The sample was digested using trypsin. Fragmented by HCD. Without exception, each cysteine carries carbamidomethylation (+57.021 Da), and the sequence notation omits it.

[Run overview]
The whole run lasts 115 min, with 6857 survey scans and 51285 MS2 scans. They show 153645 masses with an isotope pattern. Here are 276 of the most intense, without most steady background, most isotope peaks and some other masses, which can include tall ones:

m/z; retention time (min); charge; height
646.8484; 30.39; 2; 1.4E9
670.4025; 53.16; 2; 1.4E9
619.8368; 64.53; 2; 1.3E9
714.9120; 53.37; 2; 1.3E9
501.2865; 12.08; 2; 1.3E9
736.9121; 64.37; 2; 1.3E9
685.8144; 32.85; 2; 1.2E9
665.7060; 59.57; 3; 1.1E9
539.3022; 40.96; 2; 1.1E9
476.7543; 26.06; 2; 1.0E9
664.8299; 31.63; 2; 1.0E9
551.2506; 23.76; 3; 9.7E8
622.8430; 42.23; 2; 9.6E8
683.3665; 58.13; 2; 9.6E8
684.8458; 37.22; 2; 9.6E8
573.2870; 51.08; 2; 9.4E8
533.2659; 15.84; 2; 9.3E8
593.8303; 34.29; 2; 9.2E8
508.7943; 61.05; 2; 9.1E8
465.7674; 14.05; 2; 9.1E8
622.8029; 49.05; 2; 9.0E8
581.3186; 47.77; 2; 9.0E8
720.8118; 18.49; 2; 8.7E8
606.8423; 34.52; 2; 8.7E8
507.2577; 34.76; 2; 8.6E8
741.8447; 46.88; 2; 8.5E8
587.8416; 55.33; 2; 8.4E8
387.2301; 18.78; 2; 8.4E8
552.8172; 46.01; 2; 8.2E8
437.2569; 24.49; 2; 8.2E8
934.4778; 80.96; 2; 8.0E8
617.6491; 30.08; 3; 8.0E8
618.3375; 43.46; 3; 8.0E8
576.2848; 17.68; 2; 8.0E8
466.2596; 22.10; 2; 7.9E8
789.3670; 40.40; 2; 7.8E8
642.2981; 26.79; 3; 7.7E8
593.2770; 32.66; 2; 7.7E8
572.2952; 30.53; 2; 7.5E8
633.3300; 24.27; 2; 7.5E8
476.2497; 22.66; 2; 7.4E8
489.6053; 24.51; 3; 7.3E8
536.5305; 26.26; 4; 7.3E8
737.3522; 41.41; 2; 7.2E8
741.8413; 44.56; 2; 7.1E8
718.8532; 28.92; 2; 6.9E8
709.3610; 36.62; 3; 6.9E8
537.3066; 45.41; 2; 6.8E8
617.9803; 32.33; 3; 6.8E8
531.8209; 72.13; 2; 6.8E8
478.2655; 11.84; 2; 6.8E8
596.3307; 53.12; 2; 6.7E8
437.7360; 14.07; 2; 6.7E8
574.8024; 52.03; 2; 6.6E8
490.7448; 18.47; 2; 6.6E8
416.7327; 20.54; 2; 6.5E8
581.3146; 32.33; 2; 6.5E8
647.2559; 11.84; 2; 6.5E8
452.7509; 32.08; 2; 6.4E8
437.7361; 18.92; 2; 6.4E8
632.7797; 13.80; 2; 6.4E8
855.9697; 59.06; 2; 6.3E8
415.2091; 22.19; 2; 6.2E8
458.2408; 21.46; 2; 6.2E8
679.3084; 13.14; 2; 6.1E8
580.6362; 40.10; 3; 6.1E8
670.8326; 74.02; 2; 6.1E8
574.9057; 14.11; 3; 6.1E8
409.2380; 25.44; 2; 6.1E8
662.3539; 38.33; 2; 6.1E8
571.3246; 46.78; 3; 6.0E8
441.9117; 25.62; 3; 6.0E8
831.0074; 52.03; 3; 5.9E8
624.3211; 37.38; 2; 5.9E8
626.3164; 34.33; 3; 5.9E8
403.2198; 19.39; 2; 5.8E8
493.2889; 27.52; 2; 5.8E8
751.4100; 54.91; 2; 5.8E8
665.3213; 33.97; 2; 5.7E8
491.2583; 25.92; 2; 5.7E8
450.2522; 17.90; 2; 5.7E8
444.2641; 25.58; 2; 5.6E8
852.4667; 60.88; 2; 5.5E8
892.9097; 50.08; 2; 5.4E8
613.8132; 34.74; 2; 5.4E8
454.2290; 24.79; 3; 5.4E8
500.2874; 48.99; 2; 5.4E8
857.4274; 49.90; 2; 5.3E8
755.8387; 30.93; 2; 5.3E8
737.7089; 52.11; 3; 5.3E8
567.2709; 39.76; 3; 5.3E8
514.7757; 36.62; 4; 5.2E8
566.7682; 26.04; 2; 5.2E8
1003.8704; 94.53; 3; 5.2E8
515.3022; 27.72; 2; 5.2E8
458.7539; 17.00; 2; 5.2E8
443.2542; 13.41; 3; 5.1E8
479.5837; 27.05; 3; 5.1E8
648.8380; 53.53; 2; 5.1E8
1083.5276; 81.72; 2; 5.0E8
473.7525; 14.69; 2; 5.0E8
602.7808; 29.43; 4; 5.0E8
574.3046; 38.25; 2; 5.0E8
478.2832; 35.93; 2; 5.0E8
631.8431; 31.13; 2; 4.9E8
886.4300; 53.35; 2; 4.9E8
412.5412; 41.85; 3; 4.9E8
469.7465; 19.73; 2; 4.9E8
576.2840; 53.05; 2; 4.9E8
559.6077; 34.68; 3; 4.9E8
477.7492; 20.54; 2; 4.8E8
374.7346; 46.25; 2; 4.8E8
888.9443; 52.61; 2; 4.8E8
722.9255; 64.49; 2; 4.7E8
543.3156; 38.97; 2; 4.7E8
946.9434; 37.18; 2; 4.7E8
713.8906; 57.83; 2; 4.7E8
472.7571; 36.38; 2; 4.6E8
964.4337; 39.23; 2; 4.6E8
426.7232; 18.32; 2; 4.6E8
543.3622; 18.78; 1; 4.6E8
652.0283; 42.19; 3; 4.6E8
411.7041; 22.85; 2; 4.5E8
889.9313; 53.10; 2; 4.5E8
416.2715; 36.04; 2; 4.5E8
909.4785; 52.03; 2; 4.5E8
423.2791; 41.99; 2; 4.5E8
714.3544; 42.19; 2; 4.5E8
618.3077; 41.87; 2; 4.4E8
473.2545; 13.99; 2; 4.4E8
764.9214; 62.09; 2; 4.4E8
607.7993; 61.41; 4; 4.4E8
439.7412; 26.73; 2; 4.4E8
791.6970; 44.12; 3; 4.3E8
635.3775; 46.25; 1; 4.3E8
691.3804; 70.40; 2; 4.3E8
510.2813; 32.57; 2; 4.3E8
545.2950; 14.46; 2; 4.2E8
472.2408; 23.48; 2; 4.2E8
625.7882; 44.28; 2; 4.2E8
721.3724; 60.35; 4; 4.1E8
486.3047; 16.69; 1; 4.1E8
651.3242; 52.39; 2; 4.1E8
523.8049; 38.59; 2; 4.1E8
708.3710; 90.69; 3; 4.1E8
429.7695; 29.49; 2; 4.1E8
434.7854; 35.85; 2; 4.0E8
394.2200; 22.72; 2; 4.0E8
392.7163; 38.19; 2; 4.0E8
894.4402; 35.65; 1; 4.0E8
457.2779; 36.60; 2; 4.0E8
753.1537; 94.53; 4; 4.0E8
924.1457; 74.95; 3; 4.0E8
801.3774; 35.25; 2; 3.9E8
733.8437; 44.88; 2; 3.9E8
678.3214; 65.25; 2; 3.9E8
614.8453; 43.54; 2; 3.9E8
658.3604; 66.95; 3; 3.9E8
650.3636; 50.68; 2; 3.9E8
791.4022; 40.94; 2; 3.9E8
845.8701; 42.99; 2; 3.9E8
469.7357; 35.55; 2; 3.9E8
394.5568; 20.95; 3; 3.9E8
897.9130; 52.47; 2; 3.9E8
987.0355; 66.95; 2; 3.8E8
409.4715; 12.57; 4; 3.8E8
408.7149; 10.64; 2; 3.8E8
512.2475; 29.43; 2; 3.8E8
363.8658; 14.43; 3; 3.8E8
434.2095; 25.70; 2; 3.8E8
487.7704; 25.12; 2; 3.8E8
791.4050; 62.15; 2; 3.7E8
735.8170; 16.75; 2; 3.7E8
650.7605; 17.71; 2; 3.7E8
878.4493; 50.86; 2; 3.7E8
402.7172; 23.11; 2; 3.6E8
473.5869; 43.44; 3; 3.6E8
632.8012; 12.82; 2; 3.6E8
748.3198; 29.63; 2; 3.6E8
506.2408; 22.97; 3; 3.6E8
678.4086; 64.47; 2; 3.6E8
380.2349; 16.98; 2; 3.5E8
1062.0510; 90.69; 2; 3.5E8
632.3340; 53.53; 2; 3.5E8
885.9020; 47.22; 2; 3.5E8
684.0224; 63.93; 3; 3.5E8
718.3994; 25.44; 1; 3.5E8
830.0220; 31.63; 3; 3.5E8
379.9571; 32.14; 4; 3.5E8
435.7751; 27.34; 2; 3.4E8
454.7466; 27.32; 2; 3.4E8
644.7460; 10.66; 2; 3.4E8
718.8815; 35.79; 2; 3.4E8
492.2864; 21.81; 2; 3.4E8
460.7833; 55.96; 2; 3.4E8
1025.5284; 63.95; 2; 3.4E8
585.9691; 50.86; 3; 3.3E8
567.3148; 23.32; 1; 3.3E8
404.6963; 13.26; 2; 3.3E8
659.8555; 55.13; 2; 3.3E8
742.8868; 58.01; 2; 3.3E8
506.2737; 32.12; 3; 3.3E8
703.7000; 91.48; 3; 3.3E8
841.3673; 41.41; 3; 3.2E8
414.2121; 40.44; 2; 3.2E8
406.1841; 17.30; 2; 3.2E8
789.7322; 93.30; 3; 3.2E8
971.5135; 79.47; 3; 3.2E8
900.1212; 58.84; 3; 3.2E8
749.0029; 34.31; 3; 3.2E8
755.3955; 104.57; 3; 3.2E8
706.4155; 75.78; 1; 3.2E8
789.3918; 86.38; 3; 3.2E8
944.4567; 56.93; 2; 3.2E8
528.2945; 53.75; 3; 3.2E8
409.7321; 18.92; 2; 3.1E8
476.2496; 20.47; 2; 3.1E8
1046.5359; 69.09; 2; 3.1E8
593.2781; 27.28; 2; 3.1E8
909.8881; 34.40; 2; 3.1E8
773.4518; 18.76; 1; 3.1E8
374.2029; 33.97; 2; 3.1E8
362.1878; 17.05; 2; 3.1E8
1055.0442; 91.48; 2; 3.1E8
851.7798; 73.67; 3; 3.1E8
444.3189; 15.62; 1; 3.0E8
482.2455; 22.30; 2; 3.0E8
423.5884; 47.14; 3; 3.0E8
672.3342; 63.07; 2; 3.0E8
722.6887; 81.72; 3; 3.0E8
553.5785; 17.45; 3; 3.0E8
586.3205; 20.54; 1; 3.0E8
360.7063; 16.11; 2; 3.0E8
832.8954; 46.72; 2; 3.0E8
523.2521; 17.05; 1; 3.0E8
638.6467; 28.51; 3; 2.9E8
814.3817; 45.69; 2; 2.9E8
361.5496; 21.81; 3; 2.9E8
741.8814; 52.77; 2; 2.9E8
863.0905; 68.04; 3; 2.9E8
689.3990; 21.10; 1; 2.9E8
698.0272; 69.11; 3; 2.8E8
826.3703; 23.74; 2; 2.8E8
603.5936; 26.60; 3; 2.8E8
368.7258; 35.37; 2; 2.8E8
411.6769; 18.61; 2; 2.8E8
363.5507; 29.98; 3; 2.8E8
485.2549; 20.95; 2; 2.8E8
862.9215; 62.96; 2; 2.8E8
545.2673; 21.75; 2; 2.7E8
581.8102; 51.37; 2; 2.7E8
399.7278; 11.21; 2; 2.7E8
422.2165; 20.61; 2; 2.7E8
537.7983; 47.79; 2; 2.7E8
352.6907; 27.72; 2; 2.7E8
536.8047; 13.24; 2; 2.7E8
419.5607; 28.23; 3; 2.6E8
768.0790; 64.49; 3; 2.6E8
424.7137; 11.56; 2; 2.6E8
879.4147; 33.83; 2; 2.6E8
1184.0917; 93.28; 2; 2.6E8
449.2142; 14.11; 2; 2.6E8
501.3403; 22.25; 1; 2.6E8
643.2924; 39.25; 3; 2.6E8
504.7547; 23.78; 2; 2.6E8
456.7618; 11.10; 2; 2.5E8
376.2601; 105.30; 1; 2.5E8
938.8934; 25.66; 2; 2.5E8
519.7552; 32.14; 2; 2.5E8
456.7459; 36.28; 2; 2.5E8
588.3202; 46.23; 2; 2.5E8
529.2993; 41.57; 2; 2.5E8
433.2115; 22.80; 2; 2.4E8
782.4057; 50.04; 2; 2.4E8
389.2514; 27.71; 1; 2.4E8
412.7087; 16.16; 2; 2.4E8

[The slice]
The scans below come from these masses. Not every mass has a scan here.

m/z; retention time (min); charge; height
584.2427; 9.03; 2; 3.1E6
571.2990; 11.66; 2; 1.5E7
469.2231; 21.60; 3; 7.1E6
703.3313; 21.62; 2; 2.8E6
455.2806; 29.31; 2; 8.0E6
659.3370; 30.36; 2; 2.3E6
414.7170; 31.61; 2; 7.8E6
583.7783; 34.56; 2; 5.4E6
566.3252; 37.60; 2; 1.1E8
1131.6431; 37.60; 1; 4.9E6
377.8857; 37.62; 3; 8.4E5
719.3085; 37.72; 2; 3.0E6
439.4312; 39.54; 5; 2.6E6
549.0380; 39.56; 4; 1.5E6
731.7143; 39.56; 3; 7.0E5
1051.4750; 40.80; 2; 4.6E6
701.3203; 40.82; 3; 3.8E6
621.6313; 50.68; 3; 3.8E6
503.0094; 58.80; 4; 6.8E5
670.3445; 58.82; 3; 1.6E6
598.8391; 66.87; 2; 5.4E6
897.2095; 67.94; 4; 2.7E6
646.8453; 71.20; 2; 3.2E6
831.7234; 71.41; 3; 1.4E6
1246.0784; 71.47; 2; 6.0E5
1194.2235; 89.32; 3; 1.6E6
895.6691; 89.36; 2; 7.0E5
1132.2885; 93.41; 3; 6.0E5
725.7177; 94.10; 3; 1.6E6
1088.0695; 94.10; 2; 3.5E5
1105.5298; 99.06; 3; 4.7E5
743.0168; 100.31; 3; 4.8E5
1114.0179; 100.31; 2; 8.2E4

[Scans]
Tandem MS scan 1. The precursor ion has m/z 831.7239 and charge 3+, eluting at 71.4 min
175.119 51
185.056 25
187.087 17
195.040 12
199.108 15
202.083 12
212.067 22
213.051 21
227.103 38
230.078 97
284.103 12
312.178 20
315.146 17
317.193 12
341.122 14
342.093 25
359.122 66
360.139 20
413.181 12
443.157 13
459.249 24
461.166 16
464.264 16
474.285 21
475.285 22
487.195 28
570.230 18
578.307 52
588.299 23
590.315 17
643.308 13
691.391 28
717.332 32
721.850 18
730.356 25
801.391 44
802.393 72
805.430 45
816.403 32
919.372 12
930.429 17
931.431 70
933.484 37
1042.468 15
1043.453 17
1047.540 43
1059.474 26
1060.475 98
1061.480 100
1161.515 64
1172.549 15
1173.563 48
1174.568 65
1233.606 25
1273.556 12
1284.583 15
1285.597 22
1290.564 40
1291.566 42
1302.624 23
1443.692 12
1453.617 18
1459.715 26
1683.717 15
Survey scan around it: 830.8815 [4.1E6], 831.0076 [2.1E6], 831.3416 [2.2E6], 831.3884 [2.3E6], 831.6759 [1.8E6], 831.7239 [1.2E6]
Hits:
  ETWNGMEALPEWNQNINFAAR as its M+2 isotope, probability 99%
Peaks accounted for: y1 = 175.119, y3 = 317.193, y4 = 464.264, y5 = 578.307, y6 = 691.391, y7 = 805.430, y8 = 933.484, y9 = 1047.540, y10 = 1233.606, y12 = 1459.715, y12(2+) = 730.356, b8 = 919.372, y12-NH3(2+) = 721.850, y20-H2O(2+) = 1172.549, b5-H2O = 570.230, int(PEW) = 413.181

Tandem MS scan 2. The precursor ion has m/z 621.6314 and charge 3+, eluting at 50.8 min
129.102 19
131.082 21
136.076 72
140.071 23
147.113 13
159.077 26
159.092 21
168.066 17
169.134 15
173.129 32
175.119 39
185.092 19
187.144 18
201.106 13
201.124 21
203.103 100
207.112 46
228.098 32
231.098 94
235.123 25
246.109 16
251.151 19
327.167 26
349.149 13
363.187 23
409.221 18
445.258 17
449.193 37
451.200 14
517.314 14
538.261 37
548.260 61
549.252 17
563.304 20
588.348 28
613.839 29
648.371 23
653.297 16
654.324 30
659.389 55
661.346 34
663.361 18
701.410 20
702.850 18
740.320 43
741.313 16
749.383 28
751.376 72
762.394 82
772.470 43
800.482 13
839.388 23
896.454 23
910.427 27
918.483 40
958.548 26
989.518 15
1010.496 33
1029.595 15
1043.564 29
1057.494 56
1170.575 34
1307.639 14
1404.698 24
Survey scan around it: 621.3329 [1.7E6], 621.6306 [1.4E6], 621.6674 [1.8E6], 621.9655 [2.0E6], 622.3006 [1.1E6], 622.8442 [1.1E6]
Hits:
  TEMPPHLFAVSDEAYR, probability 99%
Peaks accounted for: y1 = 175.119, y3 = 409.221, y4 = 538.261, y5 = 653.297, y6 = 740.320, y7 = 839.388, y8 = 910.427, y9 = 1057.494, y10 = 1170.575, y11 = 1307.639, y11(2+) = 654.324, y12 = 1404.698, y12(2+) = 702.850, y13(2+) = 751.376, b2 = 231.098, a2 = 203.103, int(PPHL) = 445.258, int(PPHLFA) = 663.361, Y immonium = 136.076

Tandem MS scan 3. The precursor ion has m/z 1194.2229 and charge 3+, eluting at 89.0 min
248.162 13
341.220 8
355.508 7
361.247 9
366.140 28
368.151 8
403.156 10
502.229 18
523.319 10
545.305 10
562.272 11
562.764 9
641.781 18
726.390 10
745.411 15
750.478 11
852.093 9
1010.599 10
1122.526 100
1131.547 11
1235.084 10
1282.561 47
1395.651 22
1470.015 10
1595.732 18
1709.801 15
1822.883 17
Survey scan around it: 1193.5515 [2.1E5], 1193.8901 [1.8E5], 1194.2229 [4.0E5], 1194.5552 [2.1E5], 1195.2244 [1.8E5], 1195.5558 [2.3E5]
Hits:
  FILRGYCPDCNQVFVDETSTQNHKQNSGHK as its M+1 isotope, probability 40%
  FILRGYCPDCN(+0.98)QVFVDETSTQNHKQNSGHK, probability 5%
Peaks accounted for (best match): y14 = 1595.732, b9 = 1122.526, b10 = 1282.561, b10(2+) = 641.781

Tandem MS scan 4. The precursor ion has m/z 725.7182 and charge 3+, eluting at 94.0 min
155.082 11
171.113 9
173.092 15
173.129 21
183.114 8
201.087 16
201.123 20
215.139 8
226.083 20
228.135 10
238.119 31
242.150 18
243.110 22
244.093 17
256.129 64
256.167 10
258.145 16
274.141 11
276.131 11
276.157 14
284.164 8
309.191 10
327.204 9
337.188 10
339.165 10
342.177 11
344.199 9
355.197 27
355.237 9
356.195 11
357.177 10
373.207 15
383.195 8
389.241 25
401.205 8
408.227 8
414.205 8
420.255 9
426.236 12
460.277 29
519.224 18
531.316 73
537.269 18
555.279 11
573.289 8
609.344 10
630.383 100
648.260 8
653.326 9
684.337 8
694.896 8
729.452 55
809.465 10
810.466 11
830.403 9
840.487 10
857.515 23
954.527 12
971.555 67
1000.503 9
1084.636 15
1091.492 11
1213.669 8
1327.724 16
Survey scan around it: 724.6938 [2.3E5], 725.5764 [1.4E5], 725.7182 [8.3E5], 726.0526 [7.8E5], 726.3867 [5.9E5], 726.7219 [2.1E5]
Hits:
  ATTVAEFQNELNQVVAALEK, probability 99%
Peaks accounted for: y2 = 276.157, y3 = 389.241, y4 = 460.277, y5 = 531.316, y6 = 630.383, y7 = 729.452, y8 = 857.515, y9 = 971.555, y10 = 1084.636, y11 = 1213.669, y12 = 1327.724, b2 = 173.092, b3 = 274.141, b4 = 373.207, b6 = 573.289, b10 = 1091.492, y2-H2O = 258.145, y8-NH3 = 840.487, y8-H2O(2+) = 420.255, y9-NH3 = 954.527, b2-H2O = 155.082, b3-H2O = 256.129, b4-H2O = 355.197, b5-H2O = 426.236, b6-H2O = 555.279, b8-H2O = 830.403, int(VA) = 171.113, int(TV-CO) = 173.129, int(TV-H2O) = 183.114, int(AE) = 201.087, int(TV) = 201.123, int(NE-H2O) = 226.083, int(LN) = 228.135, int(VAA) = 242.150, int(QN) = 243.110, int(NE) = 244.093, int(AAL) = 256.167, int(QVV) = 327.204, int(NEL-H2O) = 339.165, int(NQV) = 342.177, int(VAAL) = 355.237, int(LNQ) = 356.195, int(NEL) = 357.177, int(TVAE) = 401.205, int(EFQN) = 519.224

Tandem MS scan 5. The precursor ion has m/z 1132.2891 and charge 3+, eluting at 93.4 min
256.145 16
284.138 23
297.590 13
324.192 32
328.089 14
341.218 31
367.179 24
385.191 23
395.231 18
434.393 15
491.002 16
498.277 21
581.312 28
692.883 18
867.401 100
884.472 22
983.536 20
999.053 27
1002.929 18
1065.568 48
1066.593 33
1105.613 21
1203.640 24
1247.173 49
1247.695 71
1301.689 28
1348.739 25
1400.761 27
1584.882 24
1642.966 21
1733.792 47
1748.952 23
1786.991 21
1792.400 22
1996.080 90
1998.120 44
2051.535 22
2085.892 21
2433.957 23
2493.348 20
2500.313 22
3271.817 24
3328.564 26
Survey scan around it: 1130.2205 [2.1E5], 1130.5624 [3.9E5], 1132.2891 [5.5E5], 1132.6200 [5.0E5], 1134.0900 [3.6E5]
Hits:
  QLVAWTTTPWTLPSNLALVVHPDMLYVVTK as its M+1 isotope, probability 90%
Peaks accounted for: y9 = 1065.568, y11 = 1301.689, y12 = 1400.761, y14 = 1584.882, y18 = 1996.080, y20(2+) = 1105.613, y22 = 2493.348, y22(2+) = 1247.173, b3 = 341.218, b3-NH3 = 324.192, b4-NH3 = 395.231, b5-NH3 = 581.312

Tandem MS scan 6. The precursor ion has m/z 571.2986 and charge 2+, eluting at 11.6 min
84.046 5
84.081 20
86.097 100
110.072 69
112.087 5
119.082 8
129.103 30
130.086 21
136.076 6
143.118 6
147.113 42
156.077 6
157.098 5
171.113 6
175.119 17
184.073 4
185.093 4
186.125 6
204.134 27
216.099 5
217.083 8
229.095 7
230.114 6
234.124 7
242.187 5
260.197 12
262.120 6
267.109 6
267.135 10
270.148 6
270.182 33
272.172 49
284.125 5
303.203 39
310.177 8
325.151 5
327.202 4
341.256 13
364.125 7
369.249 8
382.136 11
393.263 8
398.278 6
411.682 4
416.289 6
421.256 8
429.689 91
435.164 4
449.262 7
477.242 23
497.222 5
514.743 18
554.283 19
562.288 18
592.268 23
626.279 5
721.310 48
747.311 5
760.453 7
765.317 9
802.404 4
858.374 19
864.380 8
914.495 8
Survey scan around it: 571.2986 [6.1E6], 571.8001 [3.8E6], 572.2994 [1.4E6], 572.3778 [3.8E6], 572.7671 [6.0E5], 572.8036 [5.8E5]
Hits:
  EDHAQTTVIK, probability 75%
Peaks accounted for: y1 = 147.113, y2 = 260.197, y7 = 760.453, y8(2+) = 449.262, b3 = 382.136, y1-H2O = 129.103, y1-NH3 = 130.086, y2-H2O = 242.187, y3-H2O = 341.256, b3-H2O = 364.125, b4-H2O = 435.164, b7-H2O = 765.317, b8-H2O = 864.380, a2 = 217.083, precursor-H2O(2+) = 562.288, E-H2O immonium = 84.046, K-NH3 immonium = 84.081, L/I immonium = 86.097, H immonium = 110.072

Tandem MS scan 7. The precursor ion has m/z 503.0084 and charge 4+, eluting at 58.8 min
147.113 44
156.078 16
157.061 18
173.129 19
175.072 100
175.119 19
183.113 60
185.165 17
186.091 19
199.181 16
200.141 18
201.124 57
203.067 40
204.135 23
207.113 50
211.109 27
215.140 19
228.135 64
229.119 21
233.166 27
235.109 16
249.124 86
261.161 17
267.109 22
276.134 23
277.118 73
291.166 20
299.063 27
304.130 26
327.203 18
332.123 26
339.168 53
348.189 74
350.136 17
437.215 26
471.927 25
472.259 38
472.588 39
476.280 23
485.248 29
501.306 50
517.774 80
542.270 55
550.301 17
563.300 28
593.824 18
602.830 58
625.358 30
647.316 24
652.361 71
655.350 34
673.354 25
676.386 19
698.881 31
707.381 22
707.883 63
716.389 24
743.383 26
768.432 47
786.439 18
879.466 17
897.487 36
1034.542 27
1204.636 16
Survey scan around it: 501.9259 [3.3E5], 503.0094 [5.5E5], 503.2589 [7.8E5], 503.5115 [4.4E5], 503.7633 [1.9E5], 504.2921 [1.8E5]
Hits:
  DSFEVQVGLHELLGHGSGK, probability 99%
Peaks accounted for: y1 = 147.113, y2 = 204.135, y3 = 291.166, y4 = 348.189, y5 = 485.248, y6 = 542.270, y7 = 655.350, y8 = 768.432, y9 = 897.487, y10 = 1034.542, y10(2+) = 517.774, y12 = 1204.636, y12(2+) = 602.830, y13(2+) = 652.361, y14(2+) = 716.389, b2 = 203.067, b3 = 350.136, y9-H2O = 879.466, y12-H2O(2+) = 593.824, y14-H2O(2+) = 707.381, y14-NH3(2+) = 707.883, b3-H2O = 332.123, a2 = 175.072, int(VQ-CO) = 200.141, int(EV-CO) = 201.124, int(SF-CO) = 207.113, int(EV-H2O) = 211.109, int(VQ) = 228.135, int(EV) = 229.119, int(SF) = 235.109, int(FE-CO) = 249.124, int(HE) = 267.109, int(FE) = 277.118, int(VQV) = 327.203, int(GLHE) = 437.215

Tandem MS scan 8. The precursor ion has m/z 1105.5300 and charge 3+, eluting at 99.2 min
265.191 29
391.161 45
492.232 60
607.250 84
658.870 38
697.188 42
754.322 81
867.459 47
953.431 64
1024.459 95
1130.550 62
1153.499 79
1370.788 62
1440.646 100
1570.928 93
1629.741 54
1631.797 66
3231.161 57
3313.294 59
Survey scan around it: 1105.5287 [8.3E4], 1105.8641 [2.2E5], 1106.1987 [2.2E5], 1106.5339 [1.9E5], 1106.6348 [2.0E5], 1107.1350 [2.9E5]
Hits:
  FLEDPSQLAEIQQDFLSSLEAAQFDTDEK, probability 90%
Peaks accounted for: y4 = 492.232, y5 = 607.250, y6 = 754.322, y8 = 953.431, y9 = 1024.459, y10 = 1153.499, y13 = 1440.646, b10 = 1130.550, int(QDF) = 391.161

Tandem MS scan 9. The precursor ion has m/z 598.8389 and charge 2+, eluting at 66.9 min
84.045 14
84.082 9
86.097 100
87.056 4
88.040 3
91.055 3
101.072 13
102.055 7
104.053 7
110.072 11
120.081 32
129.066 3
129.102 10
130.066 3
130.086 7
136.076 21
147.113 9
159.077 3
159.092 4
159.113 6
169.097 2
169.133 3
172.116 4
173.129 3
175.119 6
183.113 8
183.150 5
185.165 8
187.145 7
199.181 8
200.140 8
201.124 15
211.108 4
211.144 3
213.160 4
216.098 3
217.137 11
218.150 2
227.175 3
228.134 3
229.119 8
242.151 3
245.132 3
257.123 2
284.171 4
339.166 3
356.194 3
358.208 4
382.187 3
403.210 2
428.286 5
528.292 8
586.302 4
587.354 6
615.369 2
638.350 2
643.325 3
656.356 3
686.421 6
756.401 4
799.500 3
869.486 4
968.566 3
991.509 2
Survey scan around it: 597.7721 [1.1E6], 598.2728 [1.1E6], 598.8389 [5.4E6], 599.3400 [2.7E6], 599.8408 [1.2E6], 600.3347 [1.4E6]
Hits:
  EVVLIDPFHK, probability 95%
Peaks accounted for: y1 = 147.113, y2 = 284.171, y4 = 528.292, y5 = 643.325, y6 = 756.401, y7 = 869.486, y8 = 968.566, b2 = 229.119, y1-H2O = 129.102, y1-NH3 = 130.086, b2-H2O = 211.108, a1 = 102.055, a2 = 201.124, int(VL-CO) = 185.165, int(LI-CO) = 199.181, int(VL) = 213.160, int(LI) = 227.175, int(PFH) = 382.187, E-H2O immonium = 84.045, K-NH3 immonium = 84.082, L/I immonium = 86.097, D immonium = 88.040, H immonium = 110.072, F immonium = 120.081

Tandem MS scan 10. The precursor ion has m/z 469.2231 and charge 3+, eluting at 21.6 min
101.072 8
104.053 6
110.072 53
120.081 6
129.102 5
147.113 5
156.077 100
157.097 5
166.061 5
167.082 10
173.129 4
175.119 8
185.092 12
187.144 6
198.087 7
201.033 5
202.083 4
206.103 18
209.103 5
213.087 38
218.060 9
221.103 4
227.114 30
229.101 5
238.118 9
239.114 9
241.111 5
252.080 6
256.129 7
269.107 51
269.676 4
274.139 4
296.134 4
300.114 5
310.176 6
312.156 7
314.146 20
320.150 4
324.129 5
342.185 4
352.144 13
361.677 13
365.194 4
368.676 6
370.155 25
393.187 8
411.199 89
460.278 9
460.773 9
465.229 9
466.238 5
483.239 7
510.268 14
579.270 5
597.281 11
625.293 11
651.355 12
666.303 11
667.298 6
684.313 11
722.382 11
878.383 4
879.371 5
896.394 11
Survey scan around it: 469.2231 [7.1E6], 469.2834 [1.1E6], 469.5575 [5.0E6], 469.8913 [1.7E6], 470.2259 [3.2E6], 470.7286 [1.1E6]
Hits:
  MHTINSPDVPSAH, probability 99%
Peaks accounted for: y1 = 156.077, y2 = 227.114, y3 = 314.146, y4 = 411.199, y4(2+) = 206.103, y5 = 510.268, y6 = 625.293, y7(2+) = 361.677, b2 = 269.107, b3 = 370.155, b4 = 483.239, b5 = 597.281, b6 = 684.313, b8 = 896.394, y2-H2O = 209.103, y3-H2O = 296.134, y4-H2O = 393.187, b3-H2O = 352.144, b4-H2O = 465.229, b5-H2O = 579.270, b6-H2O = 666.303, b8-H2O = 878.383, b8-NH3 = 879.371, a2 = 241.111, int(SP-CO) = 157.097, int(SP-H2O) = 167.082, int(SP) = 185.092, int(NS) = 202.083, int(PD) = 213.087, int(HT-H2O) = 221.103, int(PSA-H2O) = 238.118, int(HT) = 239.114, int(PSA) = 256.129, int(PDV) = 312.156, int(HTIN) = 466.238, M immonium = 104.053, H immonium = 110.072

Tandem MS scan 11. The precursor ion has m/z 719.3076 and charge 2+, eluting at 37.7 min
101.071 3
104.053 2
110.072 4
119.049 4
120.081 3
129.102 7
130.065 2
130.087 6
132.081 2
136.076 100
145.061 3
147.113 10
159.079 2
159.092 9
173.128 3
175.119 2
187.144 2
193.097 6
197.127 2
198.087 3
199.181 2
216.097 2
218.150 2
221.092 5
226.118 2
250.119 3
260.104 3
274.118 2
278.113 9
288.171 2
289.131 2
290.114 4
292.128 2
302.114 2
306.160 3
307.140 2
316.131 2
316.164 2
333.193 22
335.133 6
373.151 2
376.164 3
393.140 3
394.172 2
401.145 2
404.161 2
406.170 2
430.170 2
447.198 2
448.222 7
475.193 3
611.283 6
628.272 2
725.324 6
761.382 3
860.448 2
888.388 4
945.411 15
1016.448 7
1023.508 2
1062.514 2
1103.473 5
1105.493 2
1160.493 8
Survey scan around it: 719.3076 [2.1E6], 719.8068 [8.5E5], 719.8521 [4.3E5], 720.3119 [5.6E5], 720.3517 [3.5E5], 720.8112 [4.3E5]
Hits:
  GGYGSAGYNYDWK, probability 99%
Peaks accounted for: y1 = 147.113, y2 = 333.193, y3 = 448.222, y4 = 611.283, y5 = 725.324, y6 = 888.388, y7 = 945.411, y8 = 1016.448, y9 = 1103.473, y10 = 1160.493, b3 = 278.113, b4 = 335.133, y1-H2O = 129.102, y1-NH3 = 130.087, y2-NH3 = 316.164, b3-H2O = 260.104, b5-H2O = 404.161, b6-H2O = 475.193, a3 = 250.119, a4 = 307.140, int(GS) = 145.061, int(GY-CO) = 193.097, int(GSA-H2O) = 198.087, int(GSA) = 216.097, int(GY) = 221.092, int(DW-CO) = 274.118, int(AGY) = 292.128, int(DW) = 302.114, int(NYD) = 393.140, int(AGYN) = 406.170, Y immonium = 136.076, W immonium = 159.092

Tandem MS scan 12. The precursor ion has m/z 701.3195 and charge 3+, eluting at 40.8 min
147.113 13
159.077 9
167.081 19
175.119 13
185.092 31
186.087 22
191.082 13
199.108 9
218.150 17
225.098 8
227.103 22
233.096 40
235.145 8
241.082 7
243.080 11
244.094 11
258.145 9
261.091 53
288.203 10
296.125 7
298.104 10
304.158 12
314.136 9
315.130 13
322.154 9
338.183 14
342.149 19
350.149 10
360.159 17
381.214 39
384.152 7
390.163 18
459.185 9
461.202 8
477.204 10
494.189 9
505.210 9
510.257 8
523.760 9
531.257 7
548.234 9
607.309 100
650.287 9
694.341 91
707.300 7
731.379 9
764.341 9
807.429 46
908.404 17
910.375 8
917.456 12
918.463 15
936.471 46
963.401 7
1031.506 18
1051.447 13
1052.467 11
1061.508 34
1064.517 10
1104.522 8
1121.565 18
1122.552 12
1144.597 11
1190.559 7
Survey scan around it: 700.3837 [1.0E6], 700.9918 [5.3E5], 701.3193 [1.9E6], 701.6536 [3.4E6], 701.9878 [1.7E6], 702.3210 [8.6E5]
Hits:
  EMVYGSADGAGQELSPEYAK, probability 99%
Peaks accounted for: y1 = 147.113, y2 = 218.150, y3 = 381.214, y4 = 510.257, y5 = 607.309, y5(2+) = 304.158, y6 = 694.341, y7 = 807.429, y8 = 936.471, b2 = 261.091, b3 = 360.159, y8-H2O = 918.463, y9-H2O(2+) = 523.760, y10-NH3 = 1104.522, b2-H2O = 243.080, b3-H2O = 342.149, b4-H2O = 505.210, a2 = 233.096, int(SA) = 159.077, int(SP-H2O) = 167.081, int(SP) = 185.092, int(GQ) = 186.087, int(PE-CO) = 199.108, int(PE) = 227.103, int(ADG) = 244.094, int(SPE-H2O) = 296.125, int(SPE) = 314.136, int(GQE) = 315.130, int(PEY) = 390.163, int(PEYA) = 461.202

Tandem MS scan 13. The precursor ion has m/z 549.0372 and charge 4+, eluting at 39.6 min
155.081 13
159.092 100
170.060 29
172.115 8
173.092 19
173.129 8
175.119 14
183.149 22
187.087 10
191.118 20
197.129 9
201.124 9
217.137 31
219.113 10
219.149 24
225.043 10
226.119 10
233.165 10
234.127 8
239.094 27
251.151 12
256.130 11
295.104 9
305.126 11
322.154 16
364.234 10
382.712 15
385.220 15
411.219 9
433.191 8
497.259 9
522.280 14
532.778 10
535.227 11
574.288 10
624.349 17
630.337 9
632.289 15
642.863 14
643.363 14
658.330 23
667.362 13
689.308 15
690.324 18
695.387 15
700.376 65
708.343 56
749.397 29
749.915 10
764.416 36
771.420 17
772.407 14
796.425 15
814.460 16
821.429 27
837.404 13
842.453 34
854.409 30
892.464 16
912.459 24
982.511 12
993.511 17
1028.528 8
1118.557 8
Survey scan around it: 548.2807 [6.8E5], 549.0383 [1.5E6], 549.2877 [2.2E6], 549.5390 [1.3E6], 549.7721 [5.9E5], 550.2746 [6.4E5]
Hits:
  FAGRPELAWTATAIGEHHTK, probability 99%
Peaks accounted for: y3 = 385.220, y4 = 522.280, y6 = 708.343, y7 = 821.429, y7(2+) = 411.219, y8 = 892.464, y9 = 993.511, y9(2+) = 497.259, y10(2+) = 532.778, b2 = 219.113, b6 = 658.330, b7 = 771.420, b8 = 842.453, b9 = 1028.528, a2 = 191.118, a6 = 630.337, a8 = 814.460, W immonium = 159.092

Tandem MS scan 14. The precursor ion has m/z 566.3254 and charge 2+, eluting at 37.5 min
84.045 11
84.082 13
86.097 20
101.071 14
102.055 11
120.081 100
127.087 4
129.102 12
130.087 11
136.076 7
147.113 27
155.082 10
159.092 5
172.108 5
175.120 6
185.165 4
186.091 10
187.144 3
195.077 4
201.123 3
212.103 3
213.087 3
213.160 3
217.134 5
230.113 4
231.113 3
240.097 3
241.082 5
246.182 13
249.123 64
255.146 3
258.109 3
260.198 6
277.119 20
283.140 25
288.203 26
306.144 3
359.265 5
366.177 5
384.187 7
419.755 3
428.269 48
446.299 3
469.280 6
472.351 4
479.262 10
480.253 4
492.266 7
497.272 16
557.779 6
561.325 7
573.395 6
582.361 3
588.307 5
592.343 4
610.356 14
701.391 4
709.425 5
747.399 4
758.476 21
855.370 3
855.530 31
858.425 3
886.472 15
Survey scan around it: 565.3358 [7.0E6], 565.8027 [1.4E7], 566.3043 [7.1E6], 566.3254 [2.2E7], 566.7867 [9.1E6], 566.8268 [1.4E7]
Hits:
  FEPGQTLIVK, probability 99%
Peaks accounted for: y1 = 147.113, y2 = 246.182, y3 = 359.265, y4 = 472.351, y5 = 573.395, y7 = 758.476, y8 = 855.530, y8(2+) = 428.269, b2 = 277.119, b8 = 886.472, y1-H2O = 129.102, y1-NH3 = 130.087, y8-NH3(2+) = 419.755, a2 = 249.123, int(PG-CO) = 127.087, int(PG) = 155.082, int(IV-CO) = 185.165, int(QT-H2O) = 212.103, int(IV) = 213.160, int(QT) = 230.113, int(PGQ) = 283.140, int(PGQT) = 384.187, int(PGQTL) = 497.272, int(PGQTLI) = 610.356, E-H2O immonium = 84.045, K-NH3 immonium = 84.082, L/I immonium = 86.097, Q immonium = 101.071, E immonium = 102.055, F immonium = 120.081

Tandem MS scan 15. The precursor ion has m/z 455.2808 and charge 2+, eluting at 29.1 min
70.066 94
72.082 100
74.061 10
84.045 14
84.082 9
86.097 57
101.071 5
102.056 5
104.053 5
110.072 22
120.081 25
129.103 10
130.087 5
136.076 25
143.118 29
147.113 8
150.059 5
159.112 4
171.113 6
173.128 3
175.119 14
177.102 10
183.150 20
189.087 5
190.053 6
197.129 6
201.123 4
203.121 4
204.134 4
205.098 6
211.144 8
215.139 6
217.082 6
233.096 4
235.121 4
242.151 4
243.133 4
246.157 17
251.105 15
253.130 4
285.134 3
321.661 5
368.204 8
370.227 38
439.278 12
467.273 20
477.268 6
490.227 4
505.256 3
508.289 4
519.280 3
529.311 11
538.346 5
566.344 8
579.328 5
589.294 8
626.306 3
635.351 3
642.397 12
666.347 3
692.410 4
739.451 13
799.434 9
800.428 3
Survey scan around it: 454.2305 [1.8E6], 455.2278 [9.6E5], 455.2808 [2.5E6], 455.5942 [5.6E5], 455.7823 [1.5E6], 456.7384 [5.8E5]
Hits:
  GLPLERPK, probability 55%
Peaks accounted for: y1 = 147.113, y4 = 529.311, y5 = 642.397, y6 = 739.451, y6(2+) = 370.227, b2 = 171.113, y1-H2O = 129.103, y1-NH3 = 130.087, a2 = 143.118, P immonium = 70.066, E-H2O immonium = 84.045, K-NH3 immonium = 84.082, L/I immonium = 86.097, E immonium = 102.056

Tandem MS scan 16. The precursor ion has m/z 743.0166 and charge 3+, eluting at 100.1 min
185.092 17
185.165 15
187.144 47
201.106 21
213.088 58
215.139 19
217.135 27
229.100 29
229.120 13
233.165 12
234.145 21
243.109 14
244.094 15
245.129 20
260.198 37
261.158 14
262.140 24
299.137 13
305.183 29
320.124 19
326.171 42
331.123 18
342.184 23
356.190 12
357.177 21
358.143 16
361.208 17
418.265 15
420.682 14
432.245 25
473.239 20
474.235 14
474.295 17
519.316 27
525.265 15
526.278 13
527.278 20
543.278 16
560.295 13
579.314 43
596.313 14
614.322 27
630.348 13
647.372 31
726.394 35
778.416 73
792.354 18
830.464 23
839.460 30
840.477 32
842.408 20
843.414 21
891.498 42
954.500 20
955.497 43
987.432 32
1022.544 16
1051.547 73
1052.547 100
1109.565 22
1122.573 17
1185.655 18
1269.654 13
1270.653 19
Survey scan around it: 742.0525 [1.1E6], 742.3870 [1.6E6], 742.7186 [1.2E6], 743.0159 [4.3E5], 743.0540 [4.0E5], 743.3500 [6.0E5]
Hits:
  SPNSPMEPFMSMIMQTLASK, probability 99%
Peaks accounted for: y2 = 234.145, y3 = 305.183, y4 = 418.265, y5 = 519.316, y6 = 647.372, y7 = 778.416, y8 = 891.498, y9 = 1022.544, y10 = 1109.565, b2 = 185.092, b3 = 299.137, b9 = 987.432, y6-NH3 = 630.348, int(PME) = 358.143, int(IMQT) = 474.235
Further peaks fit a co-eluting peptide: ASGDLVAPMLFAPDLFFGDLK, charge 3, m/z 742.05; its peaks: y2 = 260.198, b4 = 331.123, y4 = 432.245, b6 = 543.278, y5 = 579.314, b9 = 842.408, y8 = 954.500, b10 = 955.497, y9 = 1051.547, y11 = 1269.654, b13 = 1270.653

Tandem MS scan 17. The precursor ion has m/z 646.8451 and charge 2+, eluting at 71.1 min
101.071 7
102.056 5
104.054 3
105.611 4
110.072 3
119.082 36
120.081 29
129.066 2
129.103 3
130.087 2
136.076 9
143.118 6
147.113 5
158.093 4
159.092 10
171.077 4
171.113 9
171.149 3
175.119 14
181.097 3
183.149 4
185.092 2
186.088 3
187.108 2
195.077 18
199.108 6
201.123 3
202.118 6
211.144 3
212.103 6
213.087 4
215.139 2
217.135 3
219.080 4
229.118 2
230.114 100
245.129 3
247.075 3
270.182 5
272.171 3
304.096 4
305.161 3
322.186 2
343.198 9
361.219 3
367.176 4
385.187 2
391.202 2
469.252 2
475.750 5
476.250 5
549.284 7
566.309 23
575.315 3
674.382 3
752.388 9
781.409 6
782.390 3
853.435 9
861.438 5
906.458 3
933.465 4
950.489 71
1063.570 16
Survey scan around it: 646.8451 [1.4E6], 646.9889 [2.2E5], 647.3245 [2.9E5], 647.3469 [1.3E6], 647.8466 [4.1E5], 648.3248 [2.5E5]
Hits:
  TQLPTWPFFR, probability 99%
Peaks accounted for: y1 = 175.119, y2 = 322.186, y3 = 469.252, y4 = 566.309, y5 = 752.388, y6 = 853.435, y7 = 950.489, y7(2+) = 475.750, y8 = 1063.570, b2 = 230.114, b3 = 343.198, y1-NH3 = 158.093, y2-NH3 = 305.161, y4-NH3 = 549.284, y7-NH3 = 933.465, b2-H2O = 212.103, b2-NH3 = 213.087, a2 = 202.118, int(PT-CO) = 171.113, int(PT-H2O) = 181.097, int(LP-CO) = 183.149, int(PT) = 199.108, int(LP) = 211.144, int(PF-CO) = 217.135, int(PF) = 245.129, int(PTW-H2O) = 367.176, int(PTW) = 385.187, Q immonium = 101.071, F immonium = 120.081, W immonium = 159.092, y7(2+) M+1 = 476.250

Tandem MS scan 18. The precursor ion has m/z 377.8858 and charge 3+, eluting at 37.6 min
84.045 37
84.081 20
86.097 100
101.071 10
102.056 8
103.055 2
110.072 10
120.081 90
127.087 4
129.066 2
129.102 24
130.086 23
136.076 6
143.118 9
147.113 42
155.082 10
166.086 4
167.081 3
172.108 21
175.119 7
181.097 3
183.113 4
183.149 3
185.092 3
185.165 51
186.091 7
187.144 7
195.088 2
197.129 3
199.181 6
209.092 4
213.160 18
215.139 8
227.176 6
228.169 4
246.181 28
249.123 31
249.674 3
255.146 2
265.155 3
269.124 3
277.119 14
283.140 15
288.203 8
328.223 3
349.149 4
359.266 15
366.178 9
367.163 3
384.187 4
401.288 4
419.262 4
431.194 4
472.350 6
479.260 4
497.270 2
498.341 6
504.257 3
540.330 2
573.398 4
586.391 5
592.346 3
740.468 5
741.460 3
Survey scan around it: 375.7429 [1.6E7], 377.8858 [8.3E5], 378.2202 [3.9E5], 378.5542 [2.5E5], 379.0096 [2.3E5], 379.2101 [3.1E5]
The same neutral mass as scan 14, at another charge and at about the same time. Recurring here: scan 14's b2, y1, y2, y3, y4 and y5.
Hits:
  FEPGQTLIVK, probability 99%
Peaks accounted for: y1 = 147.113, y2 = 246.181, y3 = 359.266, y4 = 472.350, y5 = 573.398, b2 = 277.119, b4 = 431.194, y1-H2O = 129.102, y1-NH3 = 130.086, y2-H2O = 228.169, y7-H2O = 740.468, y8-H2O(2+) = 419.262, a2 = 249.123, int(PG-CO) = 127.087, int(PG) = 155.082, int(IV-CO) = 185.165, int(TL-CO) = 187.144, int(TL-H2O) = 197.129, int(LI-CO) = 199.181, int(IV) = 213.160, int(TL) = 215.139, int(LI) = 227.176, int(PGQ) = 283.140, int(TLI) = 328.223, int(PGQT) = 384.187, int(PGQTL) = 497.270, E-H2O immonium = 84.045, K-NH3 immonium = 84.081, L/I immonium = 86.097, Q immonium = 101.071, E immonium = 102.056, F immonium = 120.081

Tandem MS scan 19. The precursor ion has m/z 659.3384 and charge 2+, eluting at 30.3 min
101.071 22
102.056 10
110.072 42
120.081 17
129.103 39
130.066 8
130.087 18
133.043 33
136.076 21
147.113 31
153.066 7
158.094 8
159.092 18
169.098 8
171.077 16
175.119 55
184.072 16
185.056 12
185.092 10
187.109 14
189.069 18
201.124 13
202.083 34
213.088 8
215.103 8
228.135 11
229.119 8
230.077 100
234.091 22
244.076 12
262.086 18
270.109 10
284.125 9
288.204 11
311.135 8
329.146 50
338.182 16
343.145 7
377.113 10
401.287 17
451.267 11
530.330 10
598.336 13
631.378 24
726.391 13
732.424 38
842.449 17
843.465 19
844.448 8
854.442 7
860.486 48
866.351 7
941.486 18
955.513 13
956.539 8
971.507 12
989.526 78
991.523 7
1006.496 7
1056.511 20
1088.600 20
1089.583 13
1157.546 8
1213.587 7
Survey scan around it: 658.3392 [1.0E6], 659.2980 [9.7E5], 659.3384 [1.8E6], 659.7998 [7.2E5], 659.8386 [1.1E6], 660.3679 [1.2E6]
Hits:
  NDVEQTTEIIR, probability 99%
Peaks accounted for: y1 = 175.119, y2 = 288.204, y3 = 401.287, y4 = 530.330, y5 = 631.378, y6 = 732.424, y7 = 860.486, y8 = 989.526, y9 = 1088.600, b2 = 230.077, b3 = 329.146, y1-NH3 = 158.094, y7-NH3 = 843.465, b3-H2O = 311.135, a2 = 202.083, int(DV-CO) = 187.109, int(VE-CO) = 201.124, int(DV) = 215.103, int(VE) = 229.119, Q immonium = 101.071, E immonium = 102.056

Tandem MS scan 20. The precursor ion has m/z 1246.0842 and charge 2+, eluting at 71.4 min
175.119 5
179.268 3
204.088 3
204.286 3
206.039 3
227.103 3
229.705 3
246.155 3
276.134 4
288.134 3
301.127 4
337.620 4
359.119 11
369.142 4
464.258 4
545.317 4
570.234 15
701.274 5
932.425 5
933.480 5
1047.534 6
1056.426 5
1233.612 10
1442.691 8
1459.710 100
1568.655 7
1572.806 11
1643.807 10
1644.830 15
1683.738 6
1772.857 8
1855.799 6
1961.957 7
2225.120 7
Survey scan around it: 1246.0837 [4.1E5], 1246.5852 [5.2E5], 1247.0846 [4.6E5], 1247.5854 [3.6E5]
Hits:
  ETWNGMEALPEWNQNINFAAR, probability 99%
Peaks accounted for: y1 = 175.119, y2 = 246.155, y4 = 464.258, y8 = 933.480, y9 = 1047.534, y10 = 1233.612, y12 = 1459.710, y13 = 1572.806, y14 = 1643.807, y15 = 1772.857, y12-NH3 = 1442.691, b5-H2O = 570.234, b6-H2O = 701.274, int(PE) = 227.103, int(TW) = 288.134, int(WN) = 301.127

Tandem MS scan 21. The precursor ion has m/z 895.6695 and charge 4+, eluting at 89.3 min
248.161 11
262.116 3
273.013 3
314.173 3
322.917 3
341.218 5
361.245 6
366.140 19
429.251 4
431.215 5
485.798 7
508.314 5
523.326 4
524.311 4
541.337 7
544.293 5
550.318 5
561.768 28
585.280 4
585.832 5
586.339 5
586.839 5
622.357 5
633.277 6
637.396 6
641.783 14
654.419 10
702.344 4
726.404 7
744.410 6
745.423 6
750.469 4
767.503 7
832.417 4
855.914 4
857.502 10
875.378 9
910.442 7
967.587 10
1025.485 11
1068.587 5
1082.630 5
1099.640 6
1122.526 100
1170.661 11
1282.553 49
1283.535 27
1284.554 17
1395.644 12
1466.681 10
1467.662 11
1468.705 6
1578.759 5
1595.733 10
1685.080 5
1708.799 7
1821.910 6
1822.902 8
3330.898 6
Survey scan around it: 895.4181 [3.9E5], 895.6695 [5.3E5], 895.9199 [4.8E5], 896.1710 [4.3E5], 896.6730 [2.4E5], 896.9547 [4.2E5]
Hits:
  FILRGYCPDCNQVFVDETSTQNHKQNSGHK, probability 60%
Peaks accounted for: y13 = 1466.681, y14 = 1595.733, b7 = 910.442, b9 = 1122.526, b9(2+) = 561.768, b10 = 1282.553, b10(2+) = 641.783

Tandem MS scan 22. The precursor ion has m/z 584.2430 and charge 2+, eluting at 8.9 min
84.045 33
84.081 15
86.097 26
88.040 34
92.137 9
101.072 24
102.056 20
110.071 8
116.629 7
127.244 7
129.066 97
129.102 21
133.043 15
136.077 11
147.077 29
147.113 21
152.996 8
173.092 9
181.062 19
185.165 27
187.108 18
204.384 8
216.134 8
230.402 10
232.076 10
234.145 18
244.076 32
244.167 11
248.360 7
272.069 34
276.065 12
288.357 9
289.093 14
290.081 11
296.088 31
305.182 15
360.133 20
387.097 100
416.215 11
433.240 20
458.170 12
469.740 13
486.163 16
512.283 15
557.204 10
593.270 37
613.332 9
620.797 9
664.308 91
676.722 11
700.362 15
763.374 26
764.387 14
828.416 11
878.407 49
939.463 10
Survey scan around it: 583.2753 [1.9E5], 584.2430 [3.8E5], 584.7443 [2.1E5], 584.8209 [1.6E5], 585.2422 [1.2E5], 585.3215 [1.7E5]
Hits:
  ECDVACQASK, probability 99%
Peaks accounted for: y1 = 147.113, y2 = 234.145, y3 = 305.182, y4 = 433.240, y5 = 593.270, y6 = 664.308, y7 = 763.374, y8 = 878.407, b2 = 290.081, y1-H2O = 129.102, y2-H2O = 216.134, y4-NH3 = 416.215, b2-H2O = 272.069, b3-H2O = 387.097, b4-H2O = 486.163, b5-H2O = 557.204, a1 = 102.056, int(AC) = 232.076, int(CD) = 276.065, int(ACQ) = 360.133, E-H2O immonium = 84.045, K-NH3 immonium = 84.081, D immonium = 88.040, Q immonium = 101.072, C(cam) immonium = 133.043

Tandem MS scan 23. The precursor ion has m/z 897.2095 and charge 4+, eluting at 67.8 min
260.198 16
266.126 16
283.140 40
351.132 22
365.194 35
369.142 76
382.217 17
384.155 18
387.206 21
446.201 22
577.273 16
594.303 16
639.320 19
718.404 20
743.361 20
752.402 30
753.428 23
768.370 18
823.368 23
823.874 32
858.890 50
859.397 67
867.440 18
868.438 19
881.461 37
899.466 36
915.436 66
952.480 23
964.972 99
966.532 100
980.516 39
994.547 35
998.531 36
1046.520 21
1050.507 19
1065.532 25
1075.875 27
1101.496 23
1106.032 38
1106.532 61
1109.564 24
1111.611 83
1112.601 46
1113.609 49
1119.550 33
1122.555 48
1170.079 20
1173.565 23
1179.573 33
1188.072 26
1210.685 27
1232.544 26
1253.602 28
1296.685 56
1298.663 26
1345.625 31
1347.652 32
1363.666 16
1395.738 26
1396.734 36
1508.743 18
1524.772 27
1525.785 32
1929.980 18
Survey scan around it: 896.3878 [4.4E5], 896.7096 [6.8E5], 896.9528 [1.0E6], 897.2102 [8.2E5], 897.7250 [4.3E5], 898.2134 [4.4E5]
Hits:
  LNHQTSEQYMIYHAIVPANYVIVRPNGDVEI as its M+2 isotope, probability 85%
  LNHQTSEQYMIYHAIVPAN(+0.98)YVIVRPNGDVEI as its M+1 isotope, probability 15%
Peaks accounted for (best match): y7 = 743.361, y8 = 899.466, y9 = 998.531, y10 = 1111.611, y11 = 1210.685, y29(3+) = 1119.550, y30(4+) = 868.438, b3 = 365.194, b5 = 594.303, b9 = 1101.496, b10 = 1232.544, b11 = 1345.625, b13(2+) = 823.368, b14(2+) = 858.890, b15(2+) = 915.436, b16(2+) = 964.972, b19(2+) = 1106.032, y8-H2O = 881.461, y9-H2O = 980.516, b5-NH3 = 577.273, int(PAN) = 283.140, int(PNGD) = 384.155, int(PANY) = 446.201, b13(2+) M+1 = 823.874, b14(2+) M+1 = 859.397, b19(2+) M+1 = 1106.532

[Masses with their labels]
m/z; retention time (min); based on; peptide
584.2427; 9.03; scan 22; ECDVACQASK
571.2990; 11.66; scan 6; EDHAQTTVIK (uncertain)
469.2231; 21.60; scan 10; MHTINSPDVPSAH
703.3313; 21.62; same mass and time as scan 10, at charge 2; MHTINSPDVPSAH
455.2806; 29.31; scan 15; GLPLERPK (uncertain)
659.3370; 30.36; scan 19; NDVEQTTEIIR
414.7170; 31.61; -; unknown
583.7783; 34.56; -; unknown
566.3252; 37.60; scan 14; FEPGQTLIVK
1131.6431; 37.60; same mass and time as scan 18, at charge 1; FEPGQTLIVK
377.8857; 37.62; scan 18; FEPGQTLIVK
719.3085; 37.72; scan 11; GGYGSAGYNYDWK
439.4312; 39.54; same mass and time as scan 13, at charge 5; FAGRPELAWTATAIGEHHTK
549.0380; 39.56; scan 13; FAGRPELAWTATAIGEHHTK
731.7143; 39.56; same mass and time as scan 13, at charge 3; FAGRPELAWTATAIGEHHTK
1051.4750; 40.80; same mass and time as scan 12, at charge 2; EMVYGSADGAGQELSPEYAK
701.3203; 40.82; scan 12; EMVYGSADGAGQELSPEYAK
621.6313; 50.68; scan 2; TEMPPHLFAVSDEAYR
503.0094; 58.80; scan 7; DSFEVQVGLHELLGHGSGK
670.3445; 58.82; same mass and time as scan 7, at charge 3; DSFEVQVGLHELLGHGSGK
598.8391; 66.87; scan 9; EVVLIDPFHK
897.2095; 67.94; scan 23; LNHQTSEQYMIYHAIVPANYVIVRPNGDVEI as its M+2 isotope
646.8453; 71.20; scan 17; TQLPTWPFFR
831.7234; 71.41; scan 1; ETWNGMEALPEWNQNINFAAR as its M+2 isotope
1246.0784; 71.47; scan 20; ETWNGMEALPEWNQNINFAAR
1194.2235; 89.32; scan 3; FILRGYCPDCNQVFVDETSTQNHKQNSGHK as its M+1 isotope (only a guess)
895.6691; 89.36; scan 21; FILRGYCPDCNQVFVDETSTQNHKQNSGHK (uncertain)
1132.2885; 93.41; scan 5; QLVAWTTTPWTLPSNLALVVHPDMLYVVTK as its M+1 isotope
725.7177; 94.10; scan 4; ATTVAEFQNELNQVVAALEK
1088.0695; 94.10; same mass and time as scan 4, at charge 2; ATTVAEFQNELNQVVAALEK
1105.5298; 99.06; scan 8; FLEDPSQLAEIQQDFLSSLEAAQFDTDEK
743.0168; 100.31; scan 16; SPNSPMEPFMSMIMQTLASK
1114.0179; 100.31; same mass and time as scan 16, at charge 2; SPNSPMEPFMSMIMQTLASK